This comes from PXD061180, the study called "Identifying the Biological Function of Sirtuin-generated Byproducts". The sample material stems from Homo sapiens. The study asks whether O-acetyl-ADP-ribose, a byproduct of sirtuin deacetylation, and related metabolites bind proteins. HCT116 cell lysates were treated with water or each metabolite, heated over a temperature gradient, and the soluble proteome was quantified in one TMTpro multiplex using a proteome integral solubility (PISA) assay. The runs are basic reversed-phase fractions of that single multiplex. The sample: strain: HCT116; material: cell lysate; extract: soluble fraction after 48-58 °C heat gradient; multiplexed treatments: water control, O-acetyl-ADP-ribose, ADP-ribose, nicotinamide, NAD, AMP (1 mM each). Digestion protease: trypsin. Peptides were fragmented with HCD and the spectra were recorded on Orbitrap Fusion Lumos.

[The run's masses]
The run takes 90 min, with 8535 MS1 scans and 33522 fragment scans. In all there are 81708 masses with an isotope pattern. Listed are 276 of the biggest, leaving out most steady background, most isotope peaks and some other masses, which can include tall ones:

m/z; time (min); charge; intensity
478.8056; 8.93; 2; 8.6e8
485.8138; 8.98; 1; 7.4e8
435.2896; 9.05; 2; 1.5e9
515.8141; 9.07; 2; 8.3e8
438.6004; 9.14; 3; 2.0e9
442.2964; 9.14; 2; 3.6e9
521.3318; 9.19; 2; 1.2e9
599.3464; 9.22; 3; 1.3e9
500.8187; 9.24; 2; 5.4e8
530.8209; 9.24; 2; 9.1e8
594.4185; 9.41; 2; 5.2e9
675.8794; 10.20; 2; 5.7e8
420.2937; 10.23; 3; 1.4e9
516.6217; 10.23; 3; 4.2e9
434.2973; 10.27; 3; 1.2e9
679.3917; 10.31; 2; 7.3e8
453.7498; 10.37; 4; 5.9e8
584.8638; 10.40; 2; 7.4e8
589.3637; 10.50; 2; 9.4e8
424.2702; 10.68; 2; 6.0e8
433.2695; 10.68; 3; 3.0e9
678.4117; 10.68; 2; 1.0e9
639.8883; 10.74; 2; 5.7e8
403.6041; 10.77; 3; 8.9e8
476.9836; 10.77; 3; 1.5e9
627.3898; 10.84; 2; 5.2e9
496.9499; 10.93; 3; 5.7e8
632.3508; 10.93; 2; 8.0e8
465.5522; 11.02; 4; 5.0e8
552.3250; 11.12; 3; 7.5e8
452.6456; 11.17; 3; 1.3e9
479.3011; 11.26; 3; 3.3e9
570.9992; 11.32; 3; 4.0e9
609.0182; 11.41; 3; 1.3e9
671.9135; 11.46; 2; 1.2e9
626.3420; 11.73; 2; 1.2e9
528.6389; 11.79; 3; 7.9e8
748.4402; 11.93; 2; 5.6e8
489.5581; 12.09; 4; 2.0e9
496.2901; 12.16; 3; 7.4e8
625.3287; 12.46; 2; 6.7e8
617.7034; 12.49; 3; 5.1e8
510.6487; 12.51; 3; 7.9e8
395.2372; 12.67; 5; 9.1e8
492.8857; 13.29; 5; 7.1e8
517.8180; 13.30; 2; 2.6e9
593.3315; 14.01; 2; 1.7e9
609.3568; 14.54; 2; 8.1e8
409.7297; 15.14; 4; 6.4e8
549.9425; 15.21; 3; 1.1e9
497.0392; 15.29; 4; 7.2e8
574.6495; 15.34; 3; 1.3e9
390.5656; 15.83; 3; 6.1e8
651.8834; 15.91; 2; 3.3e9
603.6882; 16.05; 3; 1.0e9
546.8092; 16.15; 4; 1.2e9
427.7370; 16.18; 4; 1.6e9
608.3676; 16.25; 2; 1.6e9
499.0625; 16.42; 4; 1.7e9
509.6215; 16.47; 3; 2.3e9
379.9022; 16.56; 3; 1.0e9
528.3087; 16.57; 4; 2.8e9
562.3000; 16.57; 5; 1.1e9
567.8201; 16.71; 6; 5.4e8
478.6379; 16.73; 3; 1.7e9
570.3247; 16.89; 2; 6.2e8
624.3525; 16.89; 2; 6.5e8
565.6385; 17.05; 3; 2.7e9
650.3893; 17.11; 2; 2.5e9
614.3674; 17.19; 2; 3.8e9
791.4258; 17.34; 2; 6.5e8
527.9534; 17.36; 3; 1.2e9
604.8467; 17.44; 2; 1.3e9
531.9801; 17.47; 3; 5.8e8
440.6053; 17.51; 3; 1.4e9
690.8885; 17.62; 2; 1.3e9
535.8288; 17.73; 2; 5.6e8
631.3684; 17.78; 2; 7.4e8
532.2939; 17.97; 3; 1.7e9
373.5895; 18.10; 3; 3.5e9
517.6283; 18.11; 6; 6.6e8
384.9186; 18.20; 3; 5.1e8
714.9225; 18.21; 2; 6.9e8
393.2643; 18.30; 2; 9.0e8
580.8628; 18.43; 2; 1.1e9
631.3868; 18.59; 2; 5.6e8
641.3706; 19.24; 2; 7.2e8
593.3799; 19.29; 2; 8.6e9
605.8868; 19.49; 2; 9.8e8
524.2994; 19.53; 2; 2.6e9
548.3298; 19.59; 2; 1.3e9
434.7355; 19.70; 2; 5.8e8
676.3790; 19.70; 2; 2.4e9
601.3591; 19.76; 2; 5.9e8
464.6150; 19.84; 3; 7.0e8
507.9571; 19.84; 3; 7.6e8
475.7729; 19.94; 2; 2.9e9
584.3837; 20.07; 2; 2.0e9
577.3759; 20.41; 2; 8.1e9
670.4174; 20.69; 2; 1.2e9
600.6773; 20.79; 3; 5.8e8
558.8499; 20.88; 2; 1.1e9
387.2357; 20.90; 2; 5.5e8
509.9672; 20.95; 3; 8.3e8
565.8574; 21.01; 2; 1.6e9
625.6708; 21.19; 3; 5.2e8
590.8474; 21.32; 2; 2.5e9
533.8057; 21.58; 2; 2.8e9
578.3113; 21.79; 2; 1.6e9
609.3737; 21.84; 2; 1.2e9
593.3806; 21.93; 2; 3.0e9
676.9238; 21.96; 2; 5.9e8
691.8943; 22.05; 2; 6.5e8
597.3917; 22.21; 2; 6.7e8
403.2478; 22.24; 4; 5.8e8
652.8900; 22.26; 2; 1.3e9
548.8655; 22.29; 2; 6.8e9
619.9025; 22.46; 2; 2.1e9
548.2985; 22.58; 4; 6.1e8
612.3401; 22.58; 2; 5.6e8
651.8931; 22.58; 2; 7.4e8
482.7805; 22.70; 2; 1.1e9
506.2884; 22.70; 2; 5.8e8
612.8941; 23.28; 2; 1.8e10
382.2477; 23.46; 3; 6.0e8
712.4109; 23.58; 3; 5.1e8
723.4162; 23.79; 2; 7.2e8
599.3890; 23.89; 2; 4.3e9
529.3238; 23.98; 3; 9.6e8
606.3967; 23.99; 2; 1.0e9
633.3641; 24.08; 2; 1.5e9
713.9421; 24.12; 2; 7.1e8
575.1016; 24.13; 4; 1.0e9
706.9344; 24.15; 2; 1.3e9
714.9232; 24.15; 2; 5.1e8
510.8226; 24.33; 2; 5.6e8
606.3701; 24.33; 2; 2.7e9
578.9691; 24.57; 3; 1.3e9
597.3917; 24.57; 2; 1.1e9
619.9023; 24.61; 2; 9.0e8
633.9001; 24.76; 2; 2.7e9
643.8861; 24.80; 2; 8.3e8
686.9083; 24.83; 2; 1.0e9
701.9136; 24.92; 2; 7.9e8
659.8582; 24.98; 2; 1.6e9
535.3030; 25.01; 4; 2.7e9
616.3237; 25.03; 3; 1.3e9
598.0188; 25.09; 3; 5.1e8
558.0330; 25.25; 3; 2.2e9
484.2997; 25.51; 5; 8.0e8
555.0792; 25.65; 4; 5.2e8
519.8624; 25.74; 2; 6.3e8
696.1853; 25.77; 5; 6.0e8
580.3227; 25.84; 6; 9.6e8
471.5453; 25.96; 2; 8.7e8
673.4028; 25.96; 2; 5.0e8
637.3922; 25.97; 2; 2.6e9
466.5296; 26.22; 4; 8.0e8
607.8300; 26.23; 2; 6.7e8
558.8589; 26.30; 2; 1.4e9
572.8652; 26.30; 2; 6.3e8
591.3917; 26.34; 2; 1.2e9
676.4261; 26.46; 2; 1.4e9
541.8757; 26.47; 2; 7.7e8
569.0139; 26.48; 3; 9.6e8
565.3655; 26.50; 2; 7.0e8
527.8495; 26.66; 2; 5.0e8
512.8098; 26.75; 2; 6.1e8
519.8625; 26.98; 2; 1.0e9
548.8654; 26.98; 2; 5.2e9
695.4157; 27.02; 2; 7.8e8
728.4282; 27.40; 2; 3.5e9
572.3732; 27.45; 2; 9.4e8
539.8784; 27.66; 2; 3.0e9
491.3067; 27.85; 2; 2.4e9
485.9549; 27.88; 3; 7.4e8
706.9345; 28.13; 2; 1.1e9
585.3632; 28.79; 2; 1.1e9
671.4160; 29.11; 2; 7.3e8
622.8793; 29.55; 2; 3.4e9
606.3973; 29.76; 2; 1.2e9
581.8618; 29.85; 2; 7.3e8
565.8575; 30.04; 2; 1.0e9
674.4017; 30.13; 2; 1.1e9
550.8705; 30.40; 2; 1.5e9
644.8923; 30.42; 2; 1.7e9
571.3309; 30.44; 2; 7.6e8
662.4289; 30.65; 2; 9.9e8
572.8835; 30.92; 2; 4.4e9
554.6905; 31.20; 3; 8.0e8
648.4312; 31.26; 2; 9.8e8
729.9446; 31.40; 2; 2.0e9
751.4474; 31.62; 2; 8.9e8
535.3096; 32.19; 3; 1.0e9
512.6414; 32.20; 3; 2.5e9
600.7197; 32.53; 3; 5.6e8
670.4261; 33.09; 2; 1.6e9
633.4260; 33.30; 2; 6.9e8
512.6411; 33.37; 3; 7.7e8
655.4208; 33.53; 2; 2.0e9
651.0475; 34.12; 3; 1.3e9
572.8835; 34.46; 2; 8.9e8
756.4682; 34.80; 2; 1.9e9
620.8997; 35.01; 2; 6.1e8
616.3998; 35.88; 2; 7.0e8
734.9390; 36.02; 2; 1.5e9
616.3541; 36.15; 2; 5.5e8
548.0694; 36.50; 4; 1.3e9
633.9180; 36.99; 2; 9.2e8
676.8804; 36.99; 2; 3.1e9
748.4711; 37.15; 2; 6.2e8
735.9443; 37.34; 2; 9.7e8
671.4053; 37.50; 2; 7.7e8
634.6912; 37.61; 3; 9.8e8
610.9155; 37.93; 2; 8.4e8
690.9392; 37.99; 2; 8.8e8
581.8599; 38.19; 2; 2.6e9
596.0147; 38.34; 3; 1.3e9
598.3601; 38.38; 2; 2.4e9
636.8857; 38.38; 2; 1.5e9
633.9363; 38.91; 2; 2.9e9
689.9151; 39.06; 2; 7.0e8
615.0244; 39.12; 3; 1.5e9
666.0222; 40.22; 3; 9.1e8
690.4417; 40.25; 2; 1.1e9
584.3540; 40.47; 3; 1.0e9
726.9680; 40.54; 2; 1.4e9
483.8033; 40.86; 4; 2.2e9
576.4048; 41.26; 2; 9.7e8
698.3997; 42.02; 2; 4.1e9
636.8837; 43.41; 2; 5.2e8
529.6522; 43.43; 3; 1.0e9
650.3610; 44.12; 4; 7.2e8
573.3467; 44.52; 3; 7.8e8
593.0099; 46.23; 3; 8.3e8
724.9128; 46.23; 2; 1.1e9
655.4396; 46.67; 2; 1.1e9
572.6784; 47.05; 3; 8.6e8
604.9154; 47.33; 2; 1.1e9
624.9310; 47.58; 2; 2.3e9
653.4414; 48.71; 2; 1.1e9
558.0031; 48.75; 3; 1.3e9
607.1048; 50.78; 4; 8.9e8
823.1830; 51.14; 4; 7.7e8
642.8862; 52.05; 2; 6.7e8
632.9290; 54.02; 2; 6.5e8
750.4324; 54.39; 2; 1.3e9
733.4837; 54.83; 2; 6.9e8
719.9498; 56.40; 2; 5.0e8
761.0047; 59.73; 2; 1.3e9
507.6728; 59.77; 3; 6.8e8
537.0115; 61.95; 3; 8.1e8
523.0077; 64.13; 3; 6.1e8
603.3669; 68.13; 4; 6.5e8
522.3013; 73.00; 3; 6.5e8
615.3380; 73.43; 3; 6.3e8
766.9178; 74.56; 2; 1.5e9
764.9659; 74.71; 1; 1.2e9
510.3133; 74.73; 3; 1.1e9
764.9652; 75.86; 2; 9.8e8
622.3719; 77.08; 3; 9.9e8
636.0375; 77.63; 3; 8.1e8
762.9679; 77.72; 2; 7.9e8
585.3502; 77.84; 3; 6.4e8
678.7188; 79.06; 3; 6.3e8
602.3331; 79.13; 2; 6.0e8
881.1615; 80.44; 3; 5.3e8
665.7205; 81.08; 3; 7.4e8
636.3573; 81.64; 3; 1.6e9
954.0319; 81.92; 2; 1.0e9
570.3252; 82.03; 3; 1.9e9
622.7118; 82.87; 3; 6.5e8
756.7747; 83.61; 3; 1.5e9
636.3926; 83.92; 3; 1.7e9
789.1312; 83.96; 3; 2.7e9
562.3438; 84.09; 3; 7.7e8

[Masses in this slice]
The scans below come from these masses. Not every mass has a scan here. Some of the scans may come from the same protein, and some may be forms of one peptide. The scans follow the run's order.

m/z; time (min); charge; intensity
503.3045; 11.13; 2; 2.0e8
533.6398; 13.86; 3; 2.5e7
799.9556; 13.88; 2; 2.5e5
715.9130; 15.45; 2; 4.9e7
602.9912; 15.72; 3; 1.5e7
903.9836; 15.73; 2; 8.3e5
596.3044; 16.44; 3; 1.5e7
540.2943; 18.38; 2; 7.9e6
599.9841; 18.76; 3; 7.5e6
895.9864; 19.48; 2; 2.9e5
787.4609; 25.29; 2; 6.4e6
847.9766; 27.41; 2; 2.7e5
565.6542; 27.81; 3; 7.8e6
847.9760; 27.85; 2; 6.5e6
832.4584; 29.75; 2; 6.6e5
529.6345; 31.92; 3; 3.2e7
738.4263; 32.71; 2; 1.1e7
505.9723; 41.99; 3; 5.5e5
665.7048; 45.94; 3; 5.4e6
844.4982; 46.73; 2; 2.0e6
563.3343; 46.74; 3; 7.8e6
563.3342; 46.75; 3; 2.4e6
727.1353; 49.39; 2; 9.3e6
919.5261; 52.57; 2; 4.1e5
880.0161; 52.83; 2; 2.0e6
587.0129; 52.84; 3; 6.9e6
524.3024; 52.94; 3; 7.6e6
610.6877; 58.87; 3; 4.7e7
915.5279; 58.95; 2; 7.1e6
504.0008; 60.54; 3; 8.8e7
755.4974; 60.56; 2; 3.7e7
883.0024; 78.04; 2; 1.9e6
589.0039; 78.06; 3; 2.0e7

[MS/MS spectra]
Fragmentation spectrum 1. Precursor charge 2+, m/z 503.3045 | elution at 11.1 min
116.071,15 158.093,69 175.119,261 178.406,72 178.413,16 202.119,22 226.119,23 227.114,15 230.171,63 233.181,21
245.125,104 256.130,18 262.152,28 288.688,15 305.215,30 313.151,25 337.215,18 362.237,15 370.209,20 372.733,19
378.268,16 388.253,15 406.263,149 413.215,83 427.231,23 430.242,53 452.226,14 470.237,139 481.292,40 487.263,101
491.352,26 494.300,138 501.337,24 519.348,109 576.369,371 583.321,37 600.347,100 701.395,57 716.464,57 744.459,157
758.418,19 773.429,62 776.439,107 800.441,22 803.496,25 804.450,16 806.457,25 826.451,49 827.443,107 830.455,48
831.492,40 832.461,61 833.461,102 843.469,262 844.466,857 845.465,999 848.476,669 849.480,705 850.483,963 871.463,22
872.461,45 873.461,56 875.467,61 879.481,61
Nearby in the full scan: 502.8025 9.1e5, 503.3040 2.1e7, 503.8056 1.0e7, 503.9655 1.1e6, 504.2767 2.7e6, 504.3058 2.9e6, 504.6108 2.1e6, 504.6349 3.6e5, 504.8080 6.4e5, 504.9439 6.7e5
Proposed peptide: [+304.2071]-TIGPASR (prob. 98%)
Protein: Pyruvate kinase PKM (PKM, P14618) (or a close relative)
Identified fragments:
y1-NH3 158.093
y1 175.119
int. GPA 226.119
y2-NH3 245.125
int. PAS 256.130
y2 262.152
tag ion 305.215
int. GPAS 313.151
a1 378.268
b1 406.263
y4-NH3 413.215
y4 430.242
y5-NH3 470.237
y5 487.263
a2 491.352
parent-H2O 2+ 494.300
b2-H2O 501.337
b2 519.348
b3 576.369
y6-NH3 583.321
y6 600.347
a5 716.464
b5 744.459
a6 803.496
b6 831.492

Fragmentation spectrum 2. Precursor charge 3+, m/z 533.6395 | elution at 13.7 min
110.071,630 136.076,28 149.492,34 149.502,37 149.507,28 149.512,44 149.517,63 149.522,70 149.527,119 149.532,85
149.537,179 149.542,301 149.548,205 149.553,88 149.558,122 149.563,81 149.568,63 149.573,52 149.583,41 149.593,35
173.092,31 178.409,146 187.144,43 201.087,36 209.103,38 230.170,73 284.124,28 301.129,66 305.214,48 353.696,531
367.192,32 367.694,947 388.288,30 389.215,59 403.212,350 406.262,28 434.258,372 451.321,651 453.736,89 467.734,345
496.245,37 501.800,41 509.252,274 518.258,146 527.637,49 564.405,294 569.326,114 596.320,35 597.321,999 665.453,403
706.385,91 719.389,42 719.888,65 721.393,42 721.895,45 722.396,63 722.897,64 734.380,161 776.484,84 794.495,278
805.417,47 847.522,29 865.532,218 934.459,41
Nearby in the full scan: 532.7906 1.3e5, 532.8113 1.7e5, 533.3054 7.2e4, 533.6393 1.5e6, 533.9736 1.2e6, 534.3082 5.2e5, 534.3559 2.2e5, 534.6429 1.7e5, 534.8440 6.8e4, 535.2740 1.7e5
Proposed peptide: [+304.2071]-EYHAETIK[+304.2071] (prob. 99%)
Protein: Pyruvate kinase PKM (PKM, P14618)
Identified fragments:
immonium H 110.071
immonium Y 136.076
int. AE-CO 173.092
int. AE 201.087
int. HA 209.103
int. YH 301.129
tag ion 305.214
b3 2+ 367.694
b4 2+ 403.212
a1 406.262
b1 434.258
y1 451.321
b5 2+ 467.734
y6 2+ 501.800
b6-H2O 2+ 509.252
b6 2+ 518.258
parent-H2O 3+ 527.637
y2 564.405
a2 569.326
b2 597.321
y3 665.453
a3 706.385
b3 734.380
y4-H2O 776.484
y4 794.495
b4 805.417
y5-H2O 847.522
y5 865.532
b5 934.459

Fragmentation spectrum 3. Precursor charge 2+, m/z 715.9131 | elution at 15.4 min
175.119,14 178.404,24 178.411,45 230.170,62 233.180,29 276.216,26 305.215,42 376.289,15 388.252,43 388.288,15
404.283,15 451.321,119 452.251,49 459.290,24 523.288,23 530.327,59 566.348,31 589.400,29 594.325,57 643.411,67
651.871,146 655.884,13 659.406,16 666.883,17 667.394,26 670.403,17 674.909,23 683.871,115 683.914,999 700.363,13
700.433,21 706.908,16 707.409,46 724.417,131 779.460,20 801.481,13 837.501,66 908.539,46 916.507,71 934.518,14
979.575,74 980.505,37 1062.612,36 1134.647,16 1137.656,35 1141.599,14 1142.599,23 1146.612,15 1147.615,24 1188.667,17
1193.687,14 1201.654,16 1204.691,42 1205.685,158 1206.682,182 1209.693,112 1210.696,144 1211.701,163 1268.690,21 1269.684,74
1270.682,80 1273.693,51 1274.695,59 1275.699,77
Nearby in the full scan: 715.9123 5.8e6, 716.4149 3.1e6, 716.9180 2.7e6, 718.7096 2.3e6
Proposed peptide: [+304.2071]-M[+15.9949]AALGTDK[+304.2071] (prob. 50%); or [+304.2071]-M[+15.9949]AAIGTDK[+304.2071] (prob. 50%)
These differ only by I and L, which have the same mass.
Protein: Transcription factor 4 (TCF4, P15884) (or a close relative)
Identified fragments, assuming the first:
tag ion 305.215
y1 451.321
b1 452.251
b2-CH4SO 459.290
b2 523.288
b3-CH4SO 530.327
y2 566.348
b3 594.325
b4-CH4SO 643.411
y3 667.394
parent-CH4SO 2+ 683.914
b5-CH4SO 700.433
parent-H2O 2+ 706.908
b4 707.409
y4 724.417
b6-CH4SO 801.481
y5 837.501
y6 908.539
b7-CH4SO 916.507
y7 979.575
b7 980.505

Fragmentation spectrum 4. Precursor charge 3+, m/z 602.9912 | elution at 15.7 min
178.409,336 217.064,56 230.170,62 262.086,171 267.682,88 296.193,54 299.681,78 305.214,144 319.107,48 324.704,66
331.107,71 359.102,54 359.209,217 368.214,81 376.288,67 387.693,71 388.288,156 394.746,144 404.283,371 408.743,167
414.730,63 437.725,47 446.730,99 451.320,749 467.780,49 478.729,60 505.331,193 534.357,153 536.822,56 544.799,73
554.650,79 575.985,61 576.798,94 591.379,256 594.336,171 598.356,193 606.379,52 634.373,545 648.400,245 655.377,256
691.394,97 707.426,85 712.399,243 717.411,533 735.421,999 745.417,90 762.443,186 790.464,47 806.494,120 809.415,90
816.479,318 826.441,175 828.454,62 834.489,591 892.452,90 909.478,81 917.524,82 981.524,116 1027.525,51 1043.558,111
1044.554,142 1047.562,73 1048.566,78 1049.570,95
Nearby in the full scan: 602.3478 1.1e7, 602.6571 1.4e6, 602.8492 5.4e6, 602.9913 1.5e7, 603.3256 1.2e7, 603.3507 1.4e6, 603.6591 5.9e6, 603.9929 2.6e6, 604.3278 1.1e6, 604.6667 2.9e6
Proposed peptide: [+304.2071]-VTETVM[+15.9949]NGGM[+15.9949]K[+304.2071] (prob. 99%)
Protein: Serine/threonine-protein phosphatase 6 regulatory subunit 3 (PPP6R3, Q5H9R7)
Identified fragments:
int. M[+15.9949]N 262.086
y2-CH4SO 2+ 267.682
y2 2+ 299.681
tag ion 305.214
int. M[+15.9949]NG 319.107
a1 376.288
b1 404.283
y1 451.320
y6-NH3 2+ 478.729
b2 505.331
y2-CH4SO 534.357
y3-CH4SO 591.379
y2 598.356
a3 606.379
b3 634.373
y4-CH4SO 648.400
y3 655.377
a4 707.426
y4 712.399
b4-H2O 717.411
b4 735.421
y5-CH4SO 762.443
a5 806.494
y5-NH3 809.415
b5-H2O 816.479
y5 826.441
b5 834.489
y6-CH4SO 909.478
b6-CH4SO 917.524
b6 981.524

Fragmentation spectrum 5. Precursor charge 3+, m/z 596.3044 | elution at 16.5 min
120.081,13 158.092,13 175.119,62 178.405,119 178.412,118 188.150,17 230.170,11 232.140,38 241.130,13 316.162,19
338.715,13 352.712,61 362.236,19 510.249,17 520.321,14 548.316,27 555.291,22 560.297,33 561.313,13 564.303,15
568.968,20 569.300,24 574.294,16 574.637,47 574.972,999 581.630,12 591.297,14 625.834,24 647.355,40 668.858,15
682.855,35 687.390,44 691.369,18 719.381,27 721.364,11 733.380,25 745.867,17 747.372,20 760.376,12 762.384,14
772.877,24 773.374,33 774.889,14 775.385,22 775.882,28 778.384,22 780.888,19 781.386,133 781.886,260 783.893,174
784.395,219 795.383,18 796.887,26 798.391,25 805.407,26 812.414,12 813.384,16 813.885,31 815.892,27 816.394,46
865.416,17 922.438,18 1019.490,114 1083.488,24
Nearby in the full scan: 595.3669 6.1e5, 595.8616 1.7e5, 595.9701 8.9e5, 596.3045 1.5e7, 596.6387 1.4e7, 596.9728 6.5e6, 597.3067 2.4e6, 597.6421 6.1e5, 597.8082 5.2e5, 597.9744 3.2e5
Proposed peptide: [+304.2071]-GWRPGSGFTNTM[+15.9949]R (prob. 80%)
Protein: Pyruvate kinase PKM (PKM, P14618), if the peptide is right
Identified fragments:
immonium F 120.081
y1-NH3 158.092
y1 175.119
b3 2+ 352.712
b1 362.236
a2 520.321
b2 548.316
y5-CH4SO 574.294
parent-CH4SO 3+ 574.972
b9 2+ 625.834
b10 2+ 682.855
b3-NH3 687.390
y6-CH4SO 721.364
b11 2+ 733.380
y7-CH4SO 778.384
b12-NH3 2+ 798.391
y8-CH4SO 865.416
y9-CH4SO 922.438
y10-CH4SO 1019.490
y10 1083.488

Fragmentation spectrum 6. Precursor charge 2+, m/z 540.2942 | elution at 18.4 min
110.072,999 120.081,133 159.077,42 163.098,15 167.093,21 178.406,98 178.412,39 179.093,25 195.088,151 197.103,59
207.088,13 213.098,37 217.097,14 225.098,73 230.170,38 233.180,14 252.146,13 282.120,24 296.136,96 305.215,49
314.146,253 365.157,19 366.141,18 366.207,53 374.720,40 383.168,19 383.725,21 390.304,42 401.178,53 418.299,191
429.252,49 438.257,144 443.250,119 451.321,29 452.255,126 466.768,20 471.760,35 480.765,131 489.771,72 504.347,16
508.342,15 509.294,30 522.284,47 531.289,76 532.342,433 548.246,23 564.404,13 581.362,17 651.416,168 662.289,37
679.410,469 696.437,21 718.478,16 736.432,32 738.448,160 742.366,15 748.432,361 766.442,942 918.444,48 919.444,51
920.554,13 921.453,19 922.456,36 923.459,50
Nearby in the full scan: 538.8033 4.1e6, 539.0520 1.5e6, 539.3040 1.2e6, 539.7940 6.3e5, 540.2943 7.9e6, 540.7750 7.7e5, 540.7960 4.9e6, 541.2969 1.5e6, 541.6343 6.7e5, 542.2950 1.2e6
Proposed peptide: [+304.2071]-LNFSHGT (prob. 99%)
Protein: Pyruvate kinase PKM (PKM, P14618)
Identified fragments:
immonium H 110.072
immonium F 120.081
y2-H2O 159.077
int. HG-CO 167.093
int. HG 195.088
int. SH-CO 197.103
int. SH-H2O 207.088
int. SH 225.098
int. SHG 282.120
y3-H2O 296.136
tag ion 305.215
y3 314.146
y4-H2O 383.168
a1 390.304
y4 401.178
b1 418.299
b5-H2O 2+ 443.250
b5 2+ 452.255
b6-H2O 2+ 471.760
b6 2+ 480.765
a2 504.347
parent-H2O 2+ 531.289
b2 532.342
y5 548.246
a3 651.416
y6 662.289
b3 679.410
a4 738.448
b4-H2O 748.432
b4 766.442

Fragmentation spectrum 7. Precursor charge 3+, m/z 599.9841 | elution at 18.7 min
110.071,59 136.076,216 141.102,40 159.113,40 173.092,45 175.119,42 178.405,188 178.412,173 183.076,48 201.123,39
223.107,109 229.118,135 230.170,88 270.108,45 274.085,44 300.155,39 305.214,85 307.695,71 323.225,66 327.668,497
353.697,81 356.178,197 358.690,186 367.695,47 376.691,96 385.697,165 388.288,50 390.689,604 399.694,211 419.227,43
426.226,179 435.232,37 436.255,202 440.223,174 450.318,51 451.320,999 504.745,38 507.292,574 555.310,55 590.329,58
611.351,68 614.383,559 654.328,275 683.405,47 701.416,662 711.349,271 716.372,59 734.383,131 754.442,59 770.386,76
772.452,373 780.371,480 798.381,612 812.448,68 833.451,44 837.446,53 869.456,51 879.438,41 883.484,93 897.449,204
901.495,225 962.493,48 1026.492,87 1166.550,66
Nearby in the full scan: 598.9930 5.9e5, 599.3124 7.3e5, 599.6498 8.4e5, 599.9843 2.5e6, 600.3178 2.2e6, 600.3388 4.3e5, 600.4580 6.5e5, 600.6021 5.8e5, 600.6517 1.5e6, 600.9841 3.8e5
Proposed peptide: [+304.2071]-MAM[+15.9949]GSVEASYK[+304.2071] (prob. 99%)
Protein: a variant or close relative of Pyruvate kinase PKM (PKM, P14618)
Identified fragments:
immonium Y 136.076
int. VE-CO 201.123
int. VE 229.118
int. VEA 300.155
tag ion 305.214
y2 2+ 307.695
b1 436.255
y1 451.320
b2 507.292
b3-CH4SO 590.329
y2 614.383
b3 654.328
y3-H2O 683.405
y3 701.416
b4 711.349
b5-CH4SO 734.383
y4-H2O 754.442
a5 770.386
y4 772.452
b5-H2O 780.371
b5 798.381
b6-CH4SO 833.451
a6 869.456
b6-H2O 879.438
y5-H2O 883.484
b6 897.449
y5 901.495
b7-CH4SO 962.493
b7 1026.492
b9-H2O 1166.550

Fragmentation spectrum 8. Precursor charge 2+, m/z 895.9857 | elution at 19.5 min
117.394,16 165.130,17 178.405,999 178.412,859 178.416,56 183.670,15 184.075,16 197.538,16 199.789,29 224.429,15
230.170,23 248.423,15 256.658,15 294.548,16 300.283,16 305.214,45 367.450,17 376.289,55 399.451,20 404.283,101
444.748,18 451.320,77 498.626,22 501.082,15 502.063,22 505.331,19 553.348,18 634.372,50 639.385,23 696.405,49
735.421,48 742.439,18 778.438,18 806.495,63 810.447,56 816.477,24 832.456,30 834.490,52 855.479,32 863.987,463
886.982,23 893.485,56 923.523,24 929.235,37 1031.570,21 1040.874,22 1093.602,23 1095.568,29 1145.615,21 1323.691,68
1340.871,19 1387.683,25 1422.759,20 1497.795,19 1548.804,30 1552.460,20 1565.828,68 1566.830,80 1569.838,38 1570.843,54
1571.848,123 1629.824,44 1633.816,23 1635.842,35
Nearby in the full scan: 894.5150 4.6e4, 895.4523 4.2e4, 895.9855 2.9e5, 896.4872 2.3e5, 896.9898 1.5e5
Compared with scan 4, this peptide measures about 15.99 Da lighter. Recurring here: that scan's b1, b2, b3, b4, b5 and y1. Moved by the same mass: that scan's y3 to 639.385, y4 to 696.405, y5 to 810.447.
Proposed peptide: [+304.2071]-VTETVM[+15.9949]NGGMK[+304.2071] (prob. 90%)
Protein: Serine/threonine-protein phosphatase 6 regulatory subunit 3 (PPP6R3, Q5H9R7)
Identified fragments:
tag ion 305.214
a1 376.289
b1 404.283
y1 451.320
b2 505.331
b3 634.372
y3 639.385
y4 696.405
b4 735.421
a5 806.495
y5 810.447
b5-H2O 816.477
b5 834.490
parent-CH4SO 2+ 863.987
parent-H2O 2+ 886.982
y6-CH4SO 893.485
b7-CH4SO 1031.570
y8-CH4SO 1093.602
b7 1095.568
b9-CH4SO 1145.615
y10-CH4SO 1323.691
y10 1387.683

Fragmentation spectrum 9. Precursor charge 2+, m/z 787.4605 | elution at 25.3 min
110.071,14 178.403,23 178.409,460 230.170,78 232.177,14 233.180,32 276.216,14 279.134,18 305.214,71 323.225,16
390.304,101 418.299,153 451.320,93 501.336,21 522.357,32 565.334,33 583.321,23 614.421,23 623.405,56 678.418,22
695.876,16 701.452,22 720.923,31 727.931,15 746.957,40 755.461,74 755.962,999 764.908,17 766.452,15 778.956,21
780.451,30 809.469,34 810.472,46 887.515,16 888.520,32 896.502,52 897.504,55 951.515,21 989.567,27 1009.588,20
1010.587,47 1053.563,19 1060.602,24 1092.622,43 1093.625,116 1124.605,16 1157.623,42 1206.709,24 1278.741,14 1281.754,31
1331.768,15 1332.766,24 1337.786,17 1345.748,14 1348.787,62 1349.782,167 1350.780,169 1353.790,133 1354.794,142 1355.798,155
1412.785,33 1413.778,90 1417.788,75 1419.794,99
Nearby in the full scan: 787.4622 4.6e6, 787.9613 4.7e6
Proposed peptide: [+304.2071]-IM[+15.9949]LSGETAK[+304.2071] (prob. 90%)
Protein: Pyruvate kinase PKM (PKM, P14618) (or a close relative)
Identified fragments:
tag ion 305.214
a1 390.304
b1 418.299
y1 451.320
b2-CH4SO 501.336
y2 522.357
b2 565.334
b3-CH4SO 614.421
y3 623.405
b3 678.418
b4-CH4SO 701.452
parent-CH4SO 2+ 755.461
y5 809.469
b6-CH4SO 887.515
y6 896.502
y6 isotope 897.504
b6 951.515
y7 1009.588
y8-CH4SO 1092.622

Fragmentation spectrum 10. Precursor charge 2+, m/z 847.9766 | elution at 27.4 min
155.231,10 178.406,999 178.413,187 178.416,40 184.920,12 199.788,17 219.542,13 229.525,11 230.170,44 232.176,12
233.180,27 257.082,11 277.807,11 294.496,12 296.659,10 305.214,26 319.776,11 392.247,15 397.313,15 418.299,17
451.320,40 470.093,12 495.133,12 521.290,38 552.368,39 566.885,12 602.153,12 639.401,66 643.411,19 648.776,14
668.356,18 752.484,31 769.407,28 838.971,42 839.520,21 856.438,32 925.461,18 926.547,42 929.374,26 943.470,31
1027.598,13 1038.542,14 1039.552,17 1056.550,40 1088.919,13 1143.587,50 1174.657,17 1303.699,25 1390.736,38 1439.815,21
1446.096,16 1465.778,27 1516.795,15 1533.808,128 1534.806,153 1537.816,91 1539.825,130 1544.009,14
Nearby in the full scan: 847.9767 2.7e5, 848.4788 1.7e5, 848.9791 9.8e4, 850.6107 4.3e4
Proposed peptide: [+304.2071]-SEFTSSLSTK[+304.2071] (prob. 99%)
Protein: Serine/threonine-protein phosphatase 6 regulatory subunit 3 (PPP6R3, Q5H9R7)
Identified fragments:
tag ion 305.214
b1 392.247
y1 451.320
b2 521.290
y2 552.368
y3 639.401
b3 668.356
y4 752.484
b4 769.407
parent-H2O 2+ 838.971
y5 839.520
b5 856.438
b6-H2O 925.461
y6 926.547
b6 943.470
y7 1027.598
b7-H2O 1038.542
b7-H2O isotope 1039.552
b7 1056.550
b8 1143.587
y8 1174.657
y9 1303.699

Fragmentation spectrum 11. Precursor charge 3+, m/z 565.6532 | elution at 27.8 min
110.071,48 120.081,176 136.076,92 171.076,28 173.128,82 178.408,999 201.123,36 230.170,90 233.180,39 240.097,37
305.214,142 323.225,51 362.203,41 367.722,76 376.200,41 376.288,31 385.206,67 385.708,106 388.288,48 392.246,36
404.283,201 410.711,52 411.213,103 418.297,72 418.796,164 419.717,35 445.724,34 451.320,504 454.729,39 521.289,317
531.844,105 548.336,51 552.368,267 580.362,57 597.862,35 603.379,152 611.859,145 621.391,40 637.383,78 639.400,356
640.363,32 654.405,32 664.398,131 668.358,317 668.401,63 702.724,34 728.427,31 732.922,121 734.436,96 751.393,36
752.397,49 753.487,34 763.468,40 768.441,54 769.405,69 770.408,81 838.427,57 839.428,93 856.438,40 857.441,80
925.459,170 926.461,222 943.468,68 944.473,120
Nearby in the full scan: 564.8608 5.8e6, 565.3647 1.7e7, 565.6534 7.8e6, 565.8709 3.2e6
The same neutral mass as scan 10, at another charge and at about the same time. Shared peaks include scan 10's b2, b3, b4, b5, b6, y1, y2 and y3.
Proposed peptide: [+304.2071]-SEFTSSLSTK[+304.2071] (prob. 99%)
Protein: Serine/threonine-protein phosphatase 6 regulatory subunit 3 (PPP6R3, Q5H9R7)
Identified fragments:
immonium F 120.081
tag ion 305.214
b1 392.246
y1 451.320
b2 521.289
y2 552.368
y3-H2O 621.391
y3 639.400
a3 640.363
b3 668.358
b4-H2O 751.393
b4 769.405
b5-H2O 838.427
b5 856.438
b6-H2O 925.459
b6 943.468

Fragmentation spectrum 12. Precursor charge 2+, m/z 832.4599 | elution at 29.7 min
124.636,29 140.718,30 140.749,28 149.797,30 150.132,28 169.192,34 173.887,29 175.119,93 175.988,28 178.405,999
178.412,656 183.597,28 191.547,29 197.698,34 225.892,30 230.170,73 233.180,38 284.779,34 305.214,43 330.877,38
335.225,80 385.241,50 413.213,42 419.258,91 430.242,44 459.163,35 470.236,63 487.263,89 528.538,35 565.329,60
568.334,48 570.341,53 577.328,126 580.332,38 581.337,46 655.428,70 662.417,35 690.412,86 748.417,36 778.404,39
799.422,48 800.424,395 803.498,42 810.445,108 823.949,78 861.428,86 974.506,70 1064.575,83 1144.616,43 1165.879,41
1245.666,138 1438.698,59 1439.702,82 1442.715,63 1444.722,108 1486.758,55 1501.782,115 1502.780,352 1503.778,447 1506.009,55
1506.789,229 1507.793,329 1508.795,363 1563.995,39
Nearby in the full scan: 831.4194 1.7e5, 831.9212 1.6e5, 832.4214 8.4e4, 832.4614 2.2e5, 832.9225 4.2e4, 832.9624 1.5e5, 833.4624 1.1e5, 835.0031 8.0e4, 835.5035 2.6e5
Relative to scan 1, the neutral mass is about 658.31 Da heavier. Recurring here: that scan's y1, y4 and y5. Shifted by that mass: scan 1's b1 to 1064.575 (b7 here).
Proposed peptide: [+304.2071]-NTGIIC[+57.0215]TIGPASR (prob. 99%)
Protein: Pyruvate kinase PKM (PKM, P14618)
Identified fragments:
y1 175.119
tag ion 305.214
y4-NH3 413.213
b1 419.258
y4 430.242
y5-NH3 470.236
y5 487.263
b3 577.328
a4 662.417
b4 690.412
b5 803.498
parent-NH3 2+ 823.949
y8 861.428
y9 974.506
b7 1064.575
y11 1144.616
y12 1245.666

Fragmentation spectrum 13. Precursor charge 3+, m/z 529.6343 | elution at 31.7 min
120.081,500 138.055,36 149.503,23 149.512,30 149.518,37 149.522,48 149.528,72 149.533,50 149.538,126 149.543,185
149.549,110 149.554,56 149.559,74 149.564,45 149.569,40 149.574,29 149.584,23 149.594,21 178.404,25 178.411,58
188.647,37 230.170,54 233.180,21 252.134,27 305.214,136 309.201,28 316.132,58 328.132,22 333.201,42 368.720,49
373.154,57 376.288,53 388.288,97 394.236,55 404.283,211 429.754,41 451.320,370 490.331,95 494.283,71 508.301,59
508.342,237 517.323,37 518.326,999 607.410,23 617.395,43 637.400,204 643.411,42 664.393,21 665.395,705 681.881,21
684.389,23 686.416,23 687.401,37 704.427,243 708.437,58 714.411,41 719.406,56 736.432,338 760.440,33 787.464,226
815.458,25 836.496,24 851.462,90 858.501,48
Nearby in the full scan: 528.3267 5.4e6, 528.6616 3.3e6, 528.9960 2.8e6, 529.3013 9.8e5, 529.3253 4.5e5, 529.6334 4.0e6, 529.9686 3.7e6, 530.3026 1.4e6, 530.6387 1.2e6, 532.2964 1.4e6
Proposed peptide: [+304.2071]-VNFAM[+15.9949]N[-17.0265]VGK[+304.2071] (prob. 90%)
Protein: Pyruvate kinase PKM (PKM, P14618)
Identified fragments:
immonium F 120.081
tag ion 305.214
a1 376.288
b1 404.283
y1 451.320
a2 490.331
parent-CH4SO 3+ 508.301
y2 508.342
b2 518.326
y3 607.410
a3 637.400
b3 665.395
y4-H2O 686.416
y4-NH3 687.401
y4 704.427
a4 708.437
b4-NH3 719.406
b4 736.432
y5-CH4SO 787.464
y5 851.462
y6-CH4SO 858.501

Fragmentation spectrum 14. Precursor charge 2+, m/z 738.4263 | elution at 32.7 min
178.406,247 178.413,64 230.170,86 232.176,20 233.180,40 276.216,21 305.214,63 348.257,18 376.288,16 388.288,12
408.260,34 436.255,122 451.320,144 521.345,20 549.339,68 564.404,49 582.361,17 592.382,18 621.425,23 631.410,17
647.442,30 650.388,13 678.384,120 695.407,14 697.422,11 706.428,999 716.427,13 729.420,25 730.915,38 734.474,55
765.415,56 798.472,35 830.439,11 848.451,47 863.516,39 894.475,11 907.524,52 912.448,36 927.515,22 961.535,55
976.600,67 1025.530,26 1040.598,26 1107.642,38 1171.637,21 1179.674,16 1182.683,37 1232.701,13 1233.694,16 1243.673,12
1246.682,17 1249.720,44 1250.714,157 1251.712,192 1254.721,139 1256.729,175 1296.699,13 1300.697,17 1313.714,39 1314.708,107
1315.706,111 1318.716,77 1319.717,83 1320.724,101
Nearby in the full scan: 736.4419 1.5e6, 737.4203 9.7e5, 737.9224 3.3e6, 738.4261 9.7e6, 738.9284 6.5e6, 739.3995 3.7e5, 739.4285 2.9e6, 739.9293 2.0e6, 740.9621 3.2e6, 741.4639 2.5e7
Proposed peptide: [+304.2071]-MLESM[+15.9949]IK[+304.2071] (prob. 99%)
Protein: Pyruvate kinase PKM (PKM, P14618)
Identified fragments:
tag ion 305.214
a1 408.260
b1 436.255
y1 451.320
a2 521.345
b2 549.339
y2 564.404
y3-CH4SO 647.442
a3 650.388
b3 678.384
parent-CH4SO 2+ 706.428
parent-H2O 2+ 729.420
y4-CH4SO 734.474
b4 765.415
y4 798.472
b5-CH4SO 848.451
y5-CH4SO 863.516
b5 912.448
y5 927.515
b6-CH4SO 961.535
y6-CH4SO 976.600
b6 1025.530
y6 1040.598

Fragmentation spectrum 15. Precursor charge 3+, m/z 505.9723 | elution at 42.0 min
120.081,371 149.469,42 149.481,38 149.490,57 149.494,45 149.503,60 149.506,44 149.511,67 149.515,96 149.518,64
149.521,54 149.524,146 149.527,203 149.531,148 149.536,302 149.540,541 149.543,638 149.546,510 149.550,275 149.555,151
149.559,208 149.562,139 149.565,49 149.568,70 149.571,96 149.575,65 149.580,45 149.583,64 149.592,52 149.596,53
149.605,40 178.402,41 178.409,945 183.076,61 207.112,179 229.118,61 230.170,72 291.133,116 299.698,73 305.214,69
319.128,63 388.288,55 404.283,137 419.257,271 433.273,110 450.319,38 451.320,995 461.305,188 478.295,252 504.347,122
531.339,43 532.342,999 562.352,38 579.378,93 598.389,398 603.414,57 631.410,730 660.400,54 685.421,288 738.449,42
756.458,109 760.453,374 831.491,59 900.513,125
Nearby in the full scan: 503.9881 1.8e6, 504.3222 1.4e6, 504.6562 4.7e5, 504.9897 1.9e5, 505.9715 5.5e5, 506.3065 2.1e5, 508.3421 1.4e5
Proposed peptide: [+304.2071]-VGAVEASFK[+304.2071] (prob. 99%)
Protein: Pyruvate kinase PKM (PKM, P14618)
Identified fragments:
immonium F 120.081
int. VE 229.118
y2 2+ 299.698
tag ion 305.214
b1 404.283
y1 451.320
b2 461.305
a3 504.347
b3 532.342
y2 598.389
a4 603.414
b4 631.410
y3 685.421
y4-H2O 738.449
y4 756.458
b5 760.453
b6 831.491
b7-H2O 900.513

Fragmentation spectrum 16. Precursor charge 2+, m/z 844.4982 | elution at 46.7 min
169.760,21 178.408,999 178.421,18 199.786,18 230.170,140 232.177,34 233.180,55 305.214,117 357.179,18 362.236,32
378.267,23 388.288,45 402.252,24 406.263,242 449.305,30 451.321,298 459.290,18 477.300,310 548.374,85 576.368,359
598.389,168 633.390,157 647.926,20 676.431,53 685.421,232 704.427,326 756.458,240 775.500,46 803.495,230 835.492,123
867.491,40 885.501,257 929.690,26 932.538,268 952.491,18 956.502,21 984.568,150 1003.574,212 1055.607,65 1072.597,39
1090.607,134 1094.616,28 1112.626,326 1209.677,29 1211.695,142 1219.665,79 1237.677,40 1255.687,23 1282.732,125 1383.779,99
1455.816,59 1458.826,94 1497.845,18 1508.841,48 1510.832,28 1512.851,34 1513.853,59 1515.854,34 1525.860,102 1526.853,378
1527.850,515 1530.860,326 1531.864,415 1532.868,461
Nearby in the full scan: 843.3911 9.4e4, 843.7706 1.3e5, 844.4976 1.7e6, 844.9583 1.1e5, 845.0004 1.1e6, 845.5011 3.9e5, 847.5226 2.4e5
Compared with scan 15, this peptide measures about 172.09 Da heavier. Recurring here: that scan's y1, y2, y3 and y4. Moved by the same mass: scan 15's b1 to 576.368 (b3 here), b2 to 633.390 (b4 here), b3 to 704.427 (b5 here), b4 to 803.495 (b6 here), b5 to 932.538 (b7 here).
Proposed peptide: [+304.2071]-TAVGAVEASFK[+304.2071] (prob. 99%)
Protein: Pyruvate kinase PKM (PKM, P14618)
Identified fragments:
tag ion 305.214
int. GAVE 357.179
a1 378.267
b1 406.263
a2 449.305
y1 451.321
b2-H2O 459.290
b2 477.300
a3 548.374
b3 576.368
y2 598.389
b4 633.390
a5 676.431
y3 685.421
b5 704.427
y4 756.458
a6 775.500
b6 803.495
parent-H2O 2+ 835.492
y5-H2O 867.491
y5 885.501
b7 932.538
y6 984.568
b8 1003.574
y7 1055.607
b9-H2O 1072.597
b9 1090.607
y8-H2O 1094.616
y8 1112.626
a10 1209.677
y9 1211.695
b10-H2O 1219.665
b10 1237.677
y10 1282.732

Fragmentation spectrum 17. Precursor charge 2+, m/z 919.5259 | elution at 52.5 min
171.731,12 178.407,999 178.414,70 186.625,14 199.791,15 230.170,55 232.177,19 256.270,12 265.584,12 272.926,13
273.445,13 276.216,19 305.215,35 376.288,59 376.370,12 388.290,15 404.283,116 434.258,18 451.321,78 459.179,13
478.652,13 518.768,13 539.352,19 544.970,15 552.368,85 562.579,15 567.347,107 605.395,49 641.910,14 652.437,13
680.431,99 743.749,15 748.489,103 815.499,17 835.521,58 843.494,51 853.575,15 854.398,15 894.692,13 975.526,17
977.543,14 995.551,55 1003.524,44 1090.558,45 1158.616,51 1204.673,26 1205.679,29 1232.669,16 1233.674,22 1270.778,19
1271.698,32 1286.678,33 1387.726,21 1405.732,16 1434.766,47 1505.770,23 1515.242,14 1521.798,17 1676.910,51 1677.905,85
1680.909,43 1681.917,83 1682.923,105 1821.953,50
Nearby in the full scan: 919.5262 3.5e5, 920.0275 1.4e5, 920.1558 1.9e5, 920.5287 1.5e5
Proposed peptide: [+304.2071]-VYLYC[+57.0215]SPVTK[+304.2071] (prob. 99%)
Protein: Protein artemis (DCLRE1C, Q96SD1)
Identified fragments:
tag ion 305.215
a1 376.288
b1 404.283
y1 451.321
a2 539.352
y2 552.368
b2 567.347
a3 652.437
b3 680.431
y4 748.489
a4 815.499
y5 835.521
b4 843.494
a5 975.526
y6-H2O 977.543
y6 995.551
b5 1003.524
b6 1090.558
y7 1158.616
y8 1271.698
b8 1286.678
b9 1387.726
y9 1434.766

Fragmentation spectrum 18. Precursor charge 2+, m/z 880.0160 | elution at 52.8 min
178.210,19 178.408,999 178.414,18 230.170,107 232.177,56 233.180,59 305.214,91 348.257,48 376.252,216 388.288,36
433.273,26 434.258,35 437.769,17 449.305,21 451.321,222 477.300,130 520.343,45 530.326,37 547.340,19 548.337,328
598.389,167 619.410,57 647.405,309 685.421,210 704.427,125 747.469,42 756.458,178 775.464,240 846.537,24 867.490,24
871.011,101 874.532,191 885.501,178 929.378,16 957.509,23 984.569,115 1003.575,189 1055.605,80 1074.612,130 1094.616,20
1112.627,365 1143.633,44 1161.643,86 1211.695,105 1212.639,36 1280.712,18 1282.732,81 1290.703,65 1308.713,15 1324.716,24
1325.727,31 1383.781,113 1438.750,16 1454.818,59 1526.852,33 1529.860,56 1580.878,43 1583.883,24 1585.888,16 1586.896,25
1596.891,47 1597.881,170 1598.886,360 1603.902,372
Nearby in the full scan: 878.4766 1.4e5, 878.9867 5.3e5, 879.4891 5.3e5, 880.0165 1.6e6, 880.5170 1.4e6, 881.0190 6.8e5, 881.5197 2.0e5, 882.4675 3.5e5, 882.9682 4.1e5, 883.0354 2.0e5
Against scan 16, the neutral mass is about 71.04 Da heavier. Shared peaks include that scan's y3, y4, y5, y6, y7, y8, y9 and y10. Shifted by that mass: scan 16's b1 to 477.300 (b2 here), b2 to 548.337 (b3 here), b3 to 647.405 (b4 here), b4 to 704.427 (b5 here), b5 to 775.464 (b6 here).
Proposed peptide: [+304.2071]-ATAVGAVEASFK[+304.2071] (prob. 99%)
Protein: Pyruvate kinase PKM (PKM, P14618)
Identified fragments:
tag ion 305.214
a1 348.257
b1 376.252
a2 449.305
y1 451.321
b2 477.300
a3 520.343
b3-H2O 530.326
b3 548.337
y2 598.389
a4 619.410
b4 647.405
y3 685.421
b5 704.427
a6 747.469
y4 756.458
b6 775.464
a7 846.537
y5-H2O 867.490
parent-H2O 2+ 871.011
b7 874.532
y5 885.501
y6 984.569
b8 1003.575
y7 1055.605
b9 1074.612
y8-H2O 1094.616
y8 1112.627
b10-H2O 1143.633
b10 1161.643
y9 1211.695
a11 1280.712
y10 1282.732
b11-H2O 1290.703
b11 1308.713
y11 1383.781

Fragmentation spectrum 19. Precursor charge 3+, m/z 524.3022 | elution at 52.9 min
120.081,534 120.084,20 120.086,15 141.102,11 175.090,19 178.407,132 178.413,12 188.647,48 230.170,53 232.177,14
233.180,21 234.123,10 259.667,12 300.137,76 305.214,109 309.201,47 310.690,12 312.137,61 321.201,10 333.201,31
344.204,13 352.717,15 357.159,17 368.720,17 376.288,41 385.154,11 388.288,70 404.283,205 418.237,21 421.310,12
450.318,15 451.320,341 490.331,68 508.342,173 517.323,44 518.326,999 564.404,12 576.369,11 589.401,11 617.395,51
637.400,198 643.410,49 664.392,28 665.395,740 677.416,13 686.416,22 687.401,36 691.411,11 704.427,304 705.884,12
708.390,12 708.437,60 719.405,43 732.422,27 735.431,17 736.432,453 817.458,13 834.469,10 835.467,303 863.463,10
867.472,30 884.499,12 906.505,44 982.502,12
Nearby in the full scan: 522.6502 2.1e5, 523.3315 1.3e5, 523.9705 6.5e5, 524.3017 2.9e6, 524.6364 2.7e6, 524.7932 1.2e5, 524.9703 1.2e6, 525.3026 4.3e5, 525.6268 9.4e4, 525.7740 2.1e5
Relative to scan 13, the neutral mass is about 16.00 Da lighter. The peaks in common include that scan's b1, b2, b3, b4, y1, y2 and y4. Shifted by that mass: scan 13's y5 to 835.467.
Proposed peptide: [+304.2071]-VNFAMN[-17.0265]VGK[+304.2071] (prob. 75%)
Protein: Pyruvate kinase PKM (PKM, P14618), if the peptide is right
Identified fragments:
immonium F 120.081
tag ion 305.214
y4-NH3 2+ 344.204
y4 2+ 352.717
a1 376.288
int. MN[-17.0265]VG 385.154
b1 404.283
y5 2+ 418.237
y1 451.320
a2 490.331
y2 508.342
b2 518.326
y3-H2O 589.401
a3 637.400
b3 665.395
y4-H2O 686.416
y4-NH3 687.401
y4 704.427
a4 708.437
b4-NH3 719.405
b4 736.432
y5 835.467
b5 867.472
y6 906.505

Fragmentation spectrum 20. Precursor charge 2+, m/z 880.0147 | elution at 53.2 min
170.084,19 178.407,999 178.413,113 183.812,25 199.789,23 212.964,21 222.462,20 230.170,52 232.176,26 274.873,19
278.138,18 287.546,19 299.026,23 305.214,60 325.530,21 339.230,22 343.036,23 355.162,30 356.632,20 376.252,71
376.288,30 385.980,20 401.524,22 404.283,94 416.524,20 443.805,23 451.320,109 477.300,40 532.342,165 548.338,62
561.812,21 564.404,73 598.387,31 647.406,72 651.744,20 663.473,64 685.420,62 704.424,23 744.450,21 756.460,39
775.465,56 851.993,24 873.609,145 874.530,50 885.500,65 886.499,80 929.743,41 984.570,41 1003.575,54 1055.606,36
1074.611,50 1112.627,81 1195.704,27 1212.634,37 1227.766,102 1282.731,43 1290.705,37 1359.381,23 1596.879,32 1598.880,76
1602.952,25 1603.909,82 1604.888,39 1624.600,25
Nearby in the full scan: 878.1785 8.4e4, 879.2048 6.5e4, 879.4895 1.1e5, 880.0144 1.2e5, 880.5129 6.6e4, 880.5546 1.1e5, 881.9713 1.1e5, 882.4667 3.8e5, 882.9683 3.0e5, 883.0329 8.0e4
Same precursor as scan 18 and at about the same time. Shared peaks include scan 18's y2, y3, y4, y5, y6, y7, y8 and y10.
Proposed peptide: [+304.2071]-ATAVGAVEASFK[+304.2071] (prob. 99%)
Protein: Pyruvate kinase PKM (PKM, P14618)
Identified fragments:
tag ion 305.214
b1 376.252
y1 451.320
b2 477.300
b3 548.338
y2 598.387
b4 647.406
y3 685.420
b5 704.424
y4 756.460
b6 775.465
b7 874.530
y5 885.500
y6 984.570
b8 1003.575
y7 1055.606
b9 1074.611
y8 1112.627
y10 1282.731
b11-H2O 1290.705

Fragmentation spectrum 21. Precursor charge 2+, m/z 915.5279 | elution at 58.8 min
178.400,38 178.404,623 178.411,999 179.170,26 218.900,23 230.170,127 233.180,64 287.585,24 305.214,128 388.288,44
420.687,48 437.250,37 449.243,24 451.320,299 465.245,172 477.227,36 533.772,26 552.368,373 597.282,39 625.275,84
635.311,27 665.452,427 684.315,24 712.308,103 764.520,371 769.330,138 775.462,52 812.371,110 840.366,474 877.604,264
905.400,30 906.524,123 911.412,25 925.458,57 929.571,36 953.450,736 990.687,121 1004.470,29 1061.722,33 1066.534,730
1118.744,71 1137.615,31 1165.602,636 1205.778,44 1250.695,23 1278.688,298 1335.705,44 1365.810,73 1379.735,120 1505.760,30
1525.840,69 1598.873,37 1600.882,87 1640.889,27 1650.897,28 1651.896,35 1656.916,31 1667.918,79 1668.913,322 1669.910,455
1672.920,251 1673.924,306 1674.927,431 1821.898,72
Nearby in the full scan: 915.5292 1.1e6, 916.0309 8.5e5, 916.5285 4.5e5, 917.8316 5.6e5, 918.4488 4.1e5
Proposed peptide: [+304.2071]-C[+57.0215]C[+57.0215]SGAIIVLTK[+304.2071] (prob. 99%)
Protein: Pyruvate kinase PKM (PKM, P14618)
Identified fragments:
tag ion 305.214
a1 437.250
y1 451.320
b1 465.245
y2 552.368
a2 597.282
b2 625.275
y3 665.452
a3 684.315
b3 712.308
y4 764.520
b4 769.330
a5 812.371
b5 840.366
y5 877.604
parent-H2O 2+ 906.524
a6 925.458
b6 953.450
y6 990.687
y7 1061.722
b7 1066.534
y8 1118.744
a8 1137.615
b8 1165.602
y9 1205.778
a9 1250.695
b9 1278.688
y10 1365.810
b10 1379.735

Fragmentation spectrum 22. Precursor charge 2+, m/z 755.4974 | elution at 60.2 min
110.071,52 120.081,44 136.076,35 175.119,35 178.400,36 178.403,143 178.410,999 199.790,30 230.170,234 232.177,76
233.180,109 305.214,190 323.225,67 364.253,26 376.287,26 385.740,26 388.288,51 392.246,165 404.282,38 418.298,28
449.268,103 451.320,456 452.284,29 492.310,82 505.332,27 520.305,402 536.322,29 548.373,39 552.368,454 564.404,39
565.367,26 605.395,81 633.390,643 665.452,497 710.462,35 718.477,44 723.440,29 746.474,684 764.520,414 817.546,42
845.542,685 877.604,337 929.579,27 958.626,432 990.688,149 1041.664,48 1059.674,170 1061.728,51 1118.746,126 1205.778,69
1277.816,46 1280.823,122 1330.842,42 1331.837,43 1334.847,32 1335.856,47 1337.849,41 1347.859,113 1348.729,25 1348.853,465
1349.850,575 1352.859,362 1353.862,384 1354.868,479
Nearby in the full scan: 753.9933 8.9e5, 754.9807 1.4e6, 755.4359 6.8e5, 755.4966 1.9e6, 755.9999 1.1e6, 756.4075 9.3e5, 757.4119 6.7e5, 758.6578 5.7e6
Relative to scan 21, this peptide measures about 320.06 Da lighter. Recurring here: scan 21's y1, y2, y3, y4, y5, y6, y7 and y8. Shifted by that mass: scan 21's b3 to 392.246 (b1 here), b4 to 449.268 (b2 here), b5 to 520.305 (b3 here), b6 to 633.390 (b4 here), b7 to 746.474 (b5 here).
Proposed peptide: [+304.2071]-SGAIIVLTK[+304.2071] (prob. 99%)
Protein: Pyruvate kinase PKM (PKM, P14618)
Identified fragments:
tag ion 305.214
a1 364.253
b1 392.246
b2 449.268
y1 451.320
a3 492.310
b3 520.305
y2 552.368
a4 605.395
b4 633.390
y3 665.452
a5 718.477
b5 746.474
y4 764.520
a6 817.546
b6 845.542
y5 877.604
b7 958.626
y6 990.688
b8-H2O 1041.664
b8 1059.674
y7 1061.728
y8 1118.746

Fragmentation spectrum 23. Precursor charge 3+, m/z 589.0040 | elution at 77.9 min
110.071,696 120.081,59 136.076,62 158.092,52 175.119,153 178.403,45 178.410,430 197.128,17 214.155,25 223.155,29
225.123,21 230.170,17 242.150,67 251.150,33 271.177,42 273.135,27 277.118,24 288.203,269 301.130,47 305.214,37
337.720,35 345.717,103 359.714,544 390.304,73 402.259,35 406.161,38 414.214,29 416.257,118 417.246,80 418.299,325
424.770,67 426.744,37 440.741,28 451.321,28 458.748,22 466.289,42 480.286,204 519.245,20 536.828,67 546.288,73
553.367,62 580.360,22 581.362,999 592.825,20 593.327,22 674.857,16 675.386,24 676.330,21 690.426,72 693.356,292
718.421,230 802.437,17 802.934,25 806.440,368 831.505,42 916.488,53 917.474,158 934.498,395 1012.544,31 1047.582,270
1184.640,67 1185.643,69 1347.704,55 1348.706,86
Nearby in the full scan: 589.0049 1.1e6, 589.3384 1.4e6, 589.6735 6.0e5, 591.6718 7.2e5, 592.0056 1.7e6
Proposed peptide: [+304.2071]-IYHLQLFEELR (prob. 99%)
Protein: Pyruvate kinase PKM (PKM, P14618)
Identified fragments:
immonium H 110.071
immonium F 120.081
immonium Y 136.076
y1-NH3 158.092
y1 175.119
int. LQ-CO 214.155
int. HL-CO 223.155
int. LQ 242.150
int. HL 251.150
y2-NH3 271.177
int. YH-CO 273.135
int. FE 277.118
y2 288.203
int. YH 301.130
tag ion 305.214
b3 2+ 359.714
a1 390.304
int. FEE 406.161
int. YHL 414.214
b4 2+ 416.257
y3 417.246
b1 418.299
y7-H2O 2+ 458.748
b5 2+ 480.286
int. LFEE 519.245
b6 2+ 536.828
y4 546.288
a2 553.367
b2 581.362
y9 2+ 592.825
y9 2+ isotope 593.327
y5-NH3 676.330
a3 690.426
y5 693.356
b3 718.421
y6 806.440
b4 831.505
y7-H2O 916.488
y7-NH3 917.474
y7 934.498
y8 1047.582
y9 1184.640
y9 isotope 1185.643
y10 1347.704
y10 isotope 1348.706

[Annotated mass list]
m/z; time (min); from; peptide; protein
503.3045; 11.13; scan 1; [+304.2071]-TIGPASR; PKM (or a close relative)
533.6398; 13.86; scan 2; [+304.2071]-EYHAETIK[+304.2071]; PKM
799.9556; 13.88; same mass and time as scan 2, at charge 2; [+304.2071]-EYHAETIK[+304.2071]; PKM
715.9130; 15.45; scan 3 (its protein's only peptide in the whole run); [+304.2071]-M[+15.9949]AALGTDK[+304.2071] (I or L uncertain); TCF4 (or a close relative) (rests on one peptide)
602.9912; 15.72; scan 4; [+304.2071]-VTETVM[+15.9949]NGGM[+15.9949]K[+304.2071]; PPP6R3
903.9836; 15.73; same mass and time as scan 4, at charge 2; [+304.2071]-VTETVM[+15.9949]NGGM[+15.9949]K[+304.2071]; PPP6R3
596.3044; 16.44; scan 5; [+304.2071]-GWRPGSGFTNTM[+15.9949]R (uncertain); PKM, if the peptide is right
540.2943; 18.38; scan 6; [+304.2071]-LNFSHGT; PKM
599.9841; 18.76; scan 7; [+304.2071]-MAM[+15.9949]GSVEASYK[+304.2071]; a variant or close relative of PKM
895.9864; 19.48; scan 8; [+304.2071]-VTETVM[+15.9949]NGGMK[+304.2071]; PPP6R3
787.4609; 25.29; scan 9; [+304.2071]-IM[+15.9949]LSGETAK[+304.2071]; PKM (or a close relative)
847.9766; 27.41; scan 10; [+304.2071]-SEFTSSLSTK[+304.2071]; PPP6R3
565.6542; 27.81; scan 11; [+304.2071]-SEFTSSLSTK[+304.2071]; PPP6R3
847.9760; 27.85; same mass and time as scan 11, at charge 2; [+304.2071]-SEFTSSLSTK[+304.2071]; PPP6R3
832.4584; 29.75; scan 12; [+304.2071]-NTGIIC[+57.0215]TIGPASR; PKM
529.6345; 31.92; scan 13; [+304.2071]-VNFAM[+15.9949]N[-17.0265]VGK[+304.2071]; PKM
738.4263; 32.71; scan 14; [+304.2071]-MLESM[+15.9949]IK[+304.2071]; PKM
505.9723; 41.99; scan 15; [+304.2071]-VGAVEASFK[+304.2071]; PKM
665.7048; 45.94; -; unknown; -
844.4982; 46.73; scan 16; [+304.2071]-TAVGAVEASFK[+304.2071]; PKM
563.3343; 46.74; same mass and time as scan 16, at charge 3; [+304.2071]-TAVGAVEASFK[+304.2071]; PKM
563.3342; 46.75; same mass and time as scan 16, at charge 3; [+304.2071]-TAVGAVEASFK[+304.2071]; PKM
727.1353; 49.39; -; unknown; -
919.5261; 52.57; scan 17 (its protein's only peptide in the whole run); [+304.2071]-VYLYC[+57.0215]SPVTK[+304.2071]; DCLRE1C (rests on one peptide)
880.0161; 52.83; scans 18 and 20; [+304.2071]-ATAVGAVEASFK[+304.2071]; PKM
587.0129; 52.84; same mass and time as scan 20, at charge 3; [+304.2071]-ATAVGAVEASFK[+304.2071]; PKM
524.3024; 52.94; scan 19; [+304.2071]-VNFAMN[-17.0265]VGK[+304.2071] (uncertain); PKM, if the peptide is right
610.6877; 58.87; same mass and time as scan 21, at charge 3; [+304.2071]-C[+57.0215]C[+57.0215]SGAIIVLTK[+304.2071]; PKM
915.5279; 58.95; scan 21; [+304.2071]-C[+57.0215]C[+57.0215]SGAIIVLTK[+304.2071]; PKM
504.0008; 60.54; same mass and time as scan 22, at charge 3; [+304.2071]-SGAIIVLTK[+304.2071]; PKM
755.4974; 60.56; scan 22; [+304.2071]-SGAIIVLTK[+304.2071]; PKM
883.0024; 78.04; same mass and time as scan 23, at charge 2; [+304.2071]-IYHLQLFEELR; PKM
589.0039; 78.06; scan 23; [+304.2071]-IYHLQLFEELR; PKM

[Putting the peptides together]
- Scans 1, 2, 6, 7, 9, 12, 13, 14, 15, 16, 18, 20, 21, 22 and 23: 14 peptides of Pyruvate kinase PKM (PKM, P14618) or of its close relatives. Scans 5 and 19 may belong here too.
- Scans 4, 8, 10 and 11: 2 peptides of Serine/threonine-protein phosphatase 6 regulatory subunit 3 (PPP6R3, Q5H9R7). These scans cover residues 724-733 and 789-799 of its 873 residues.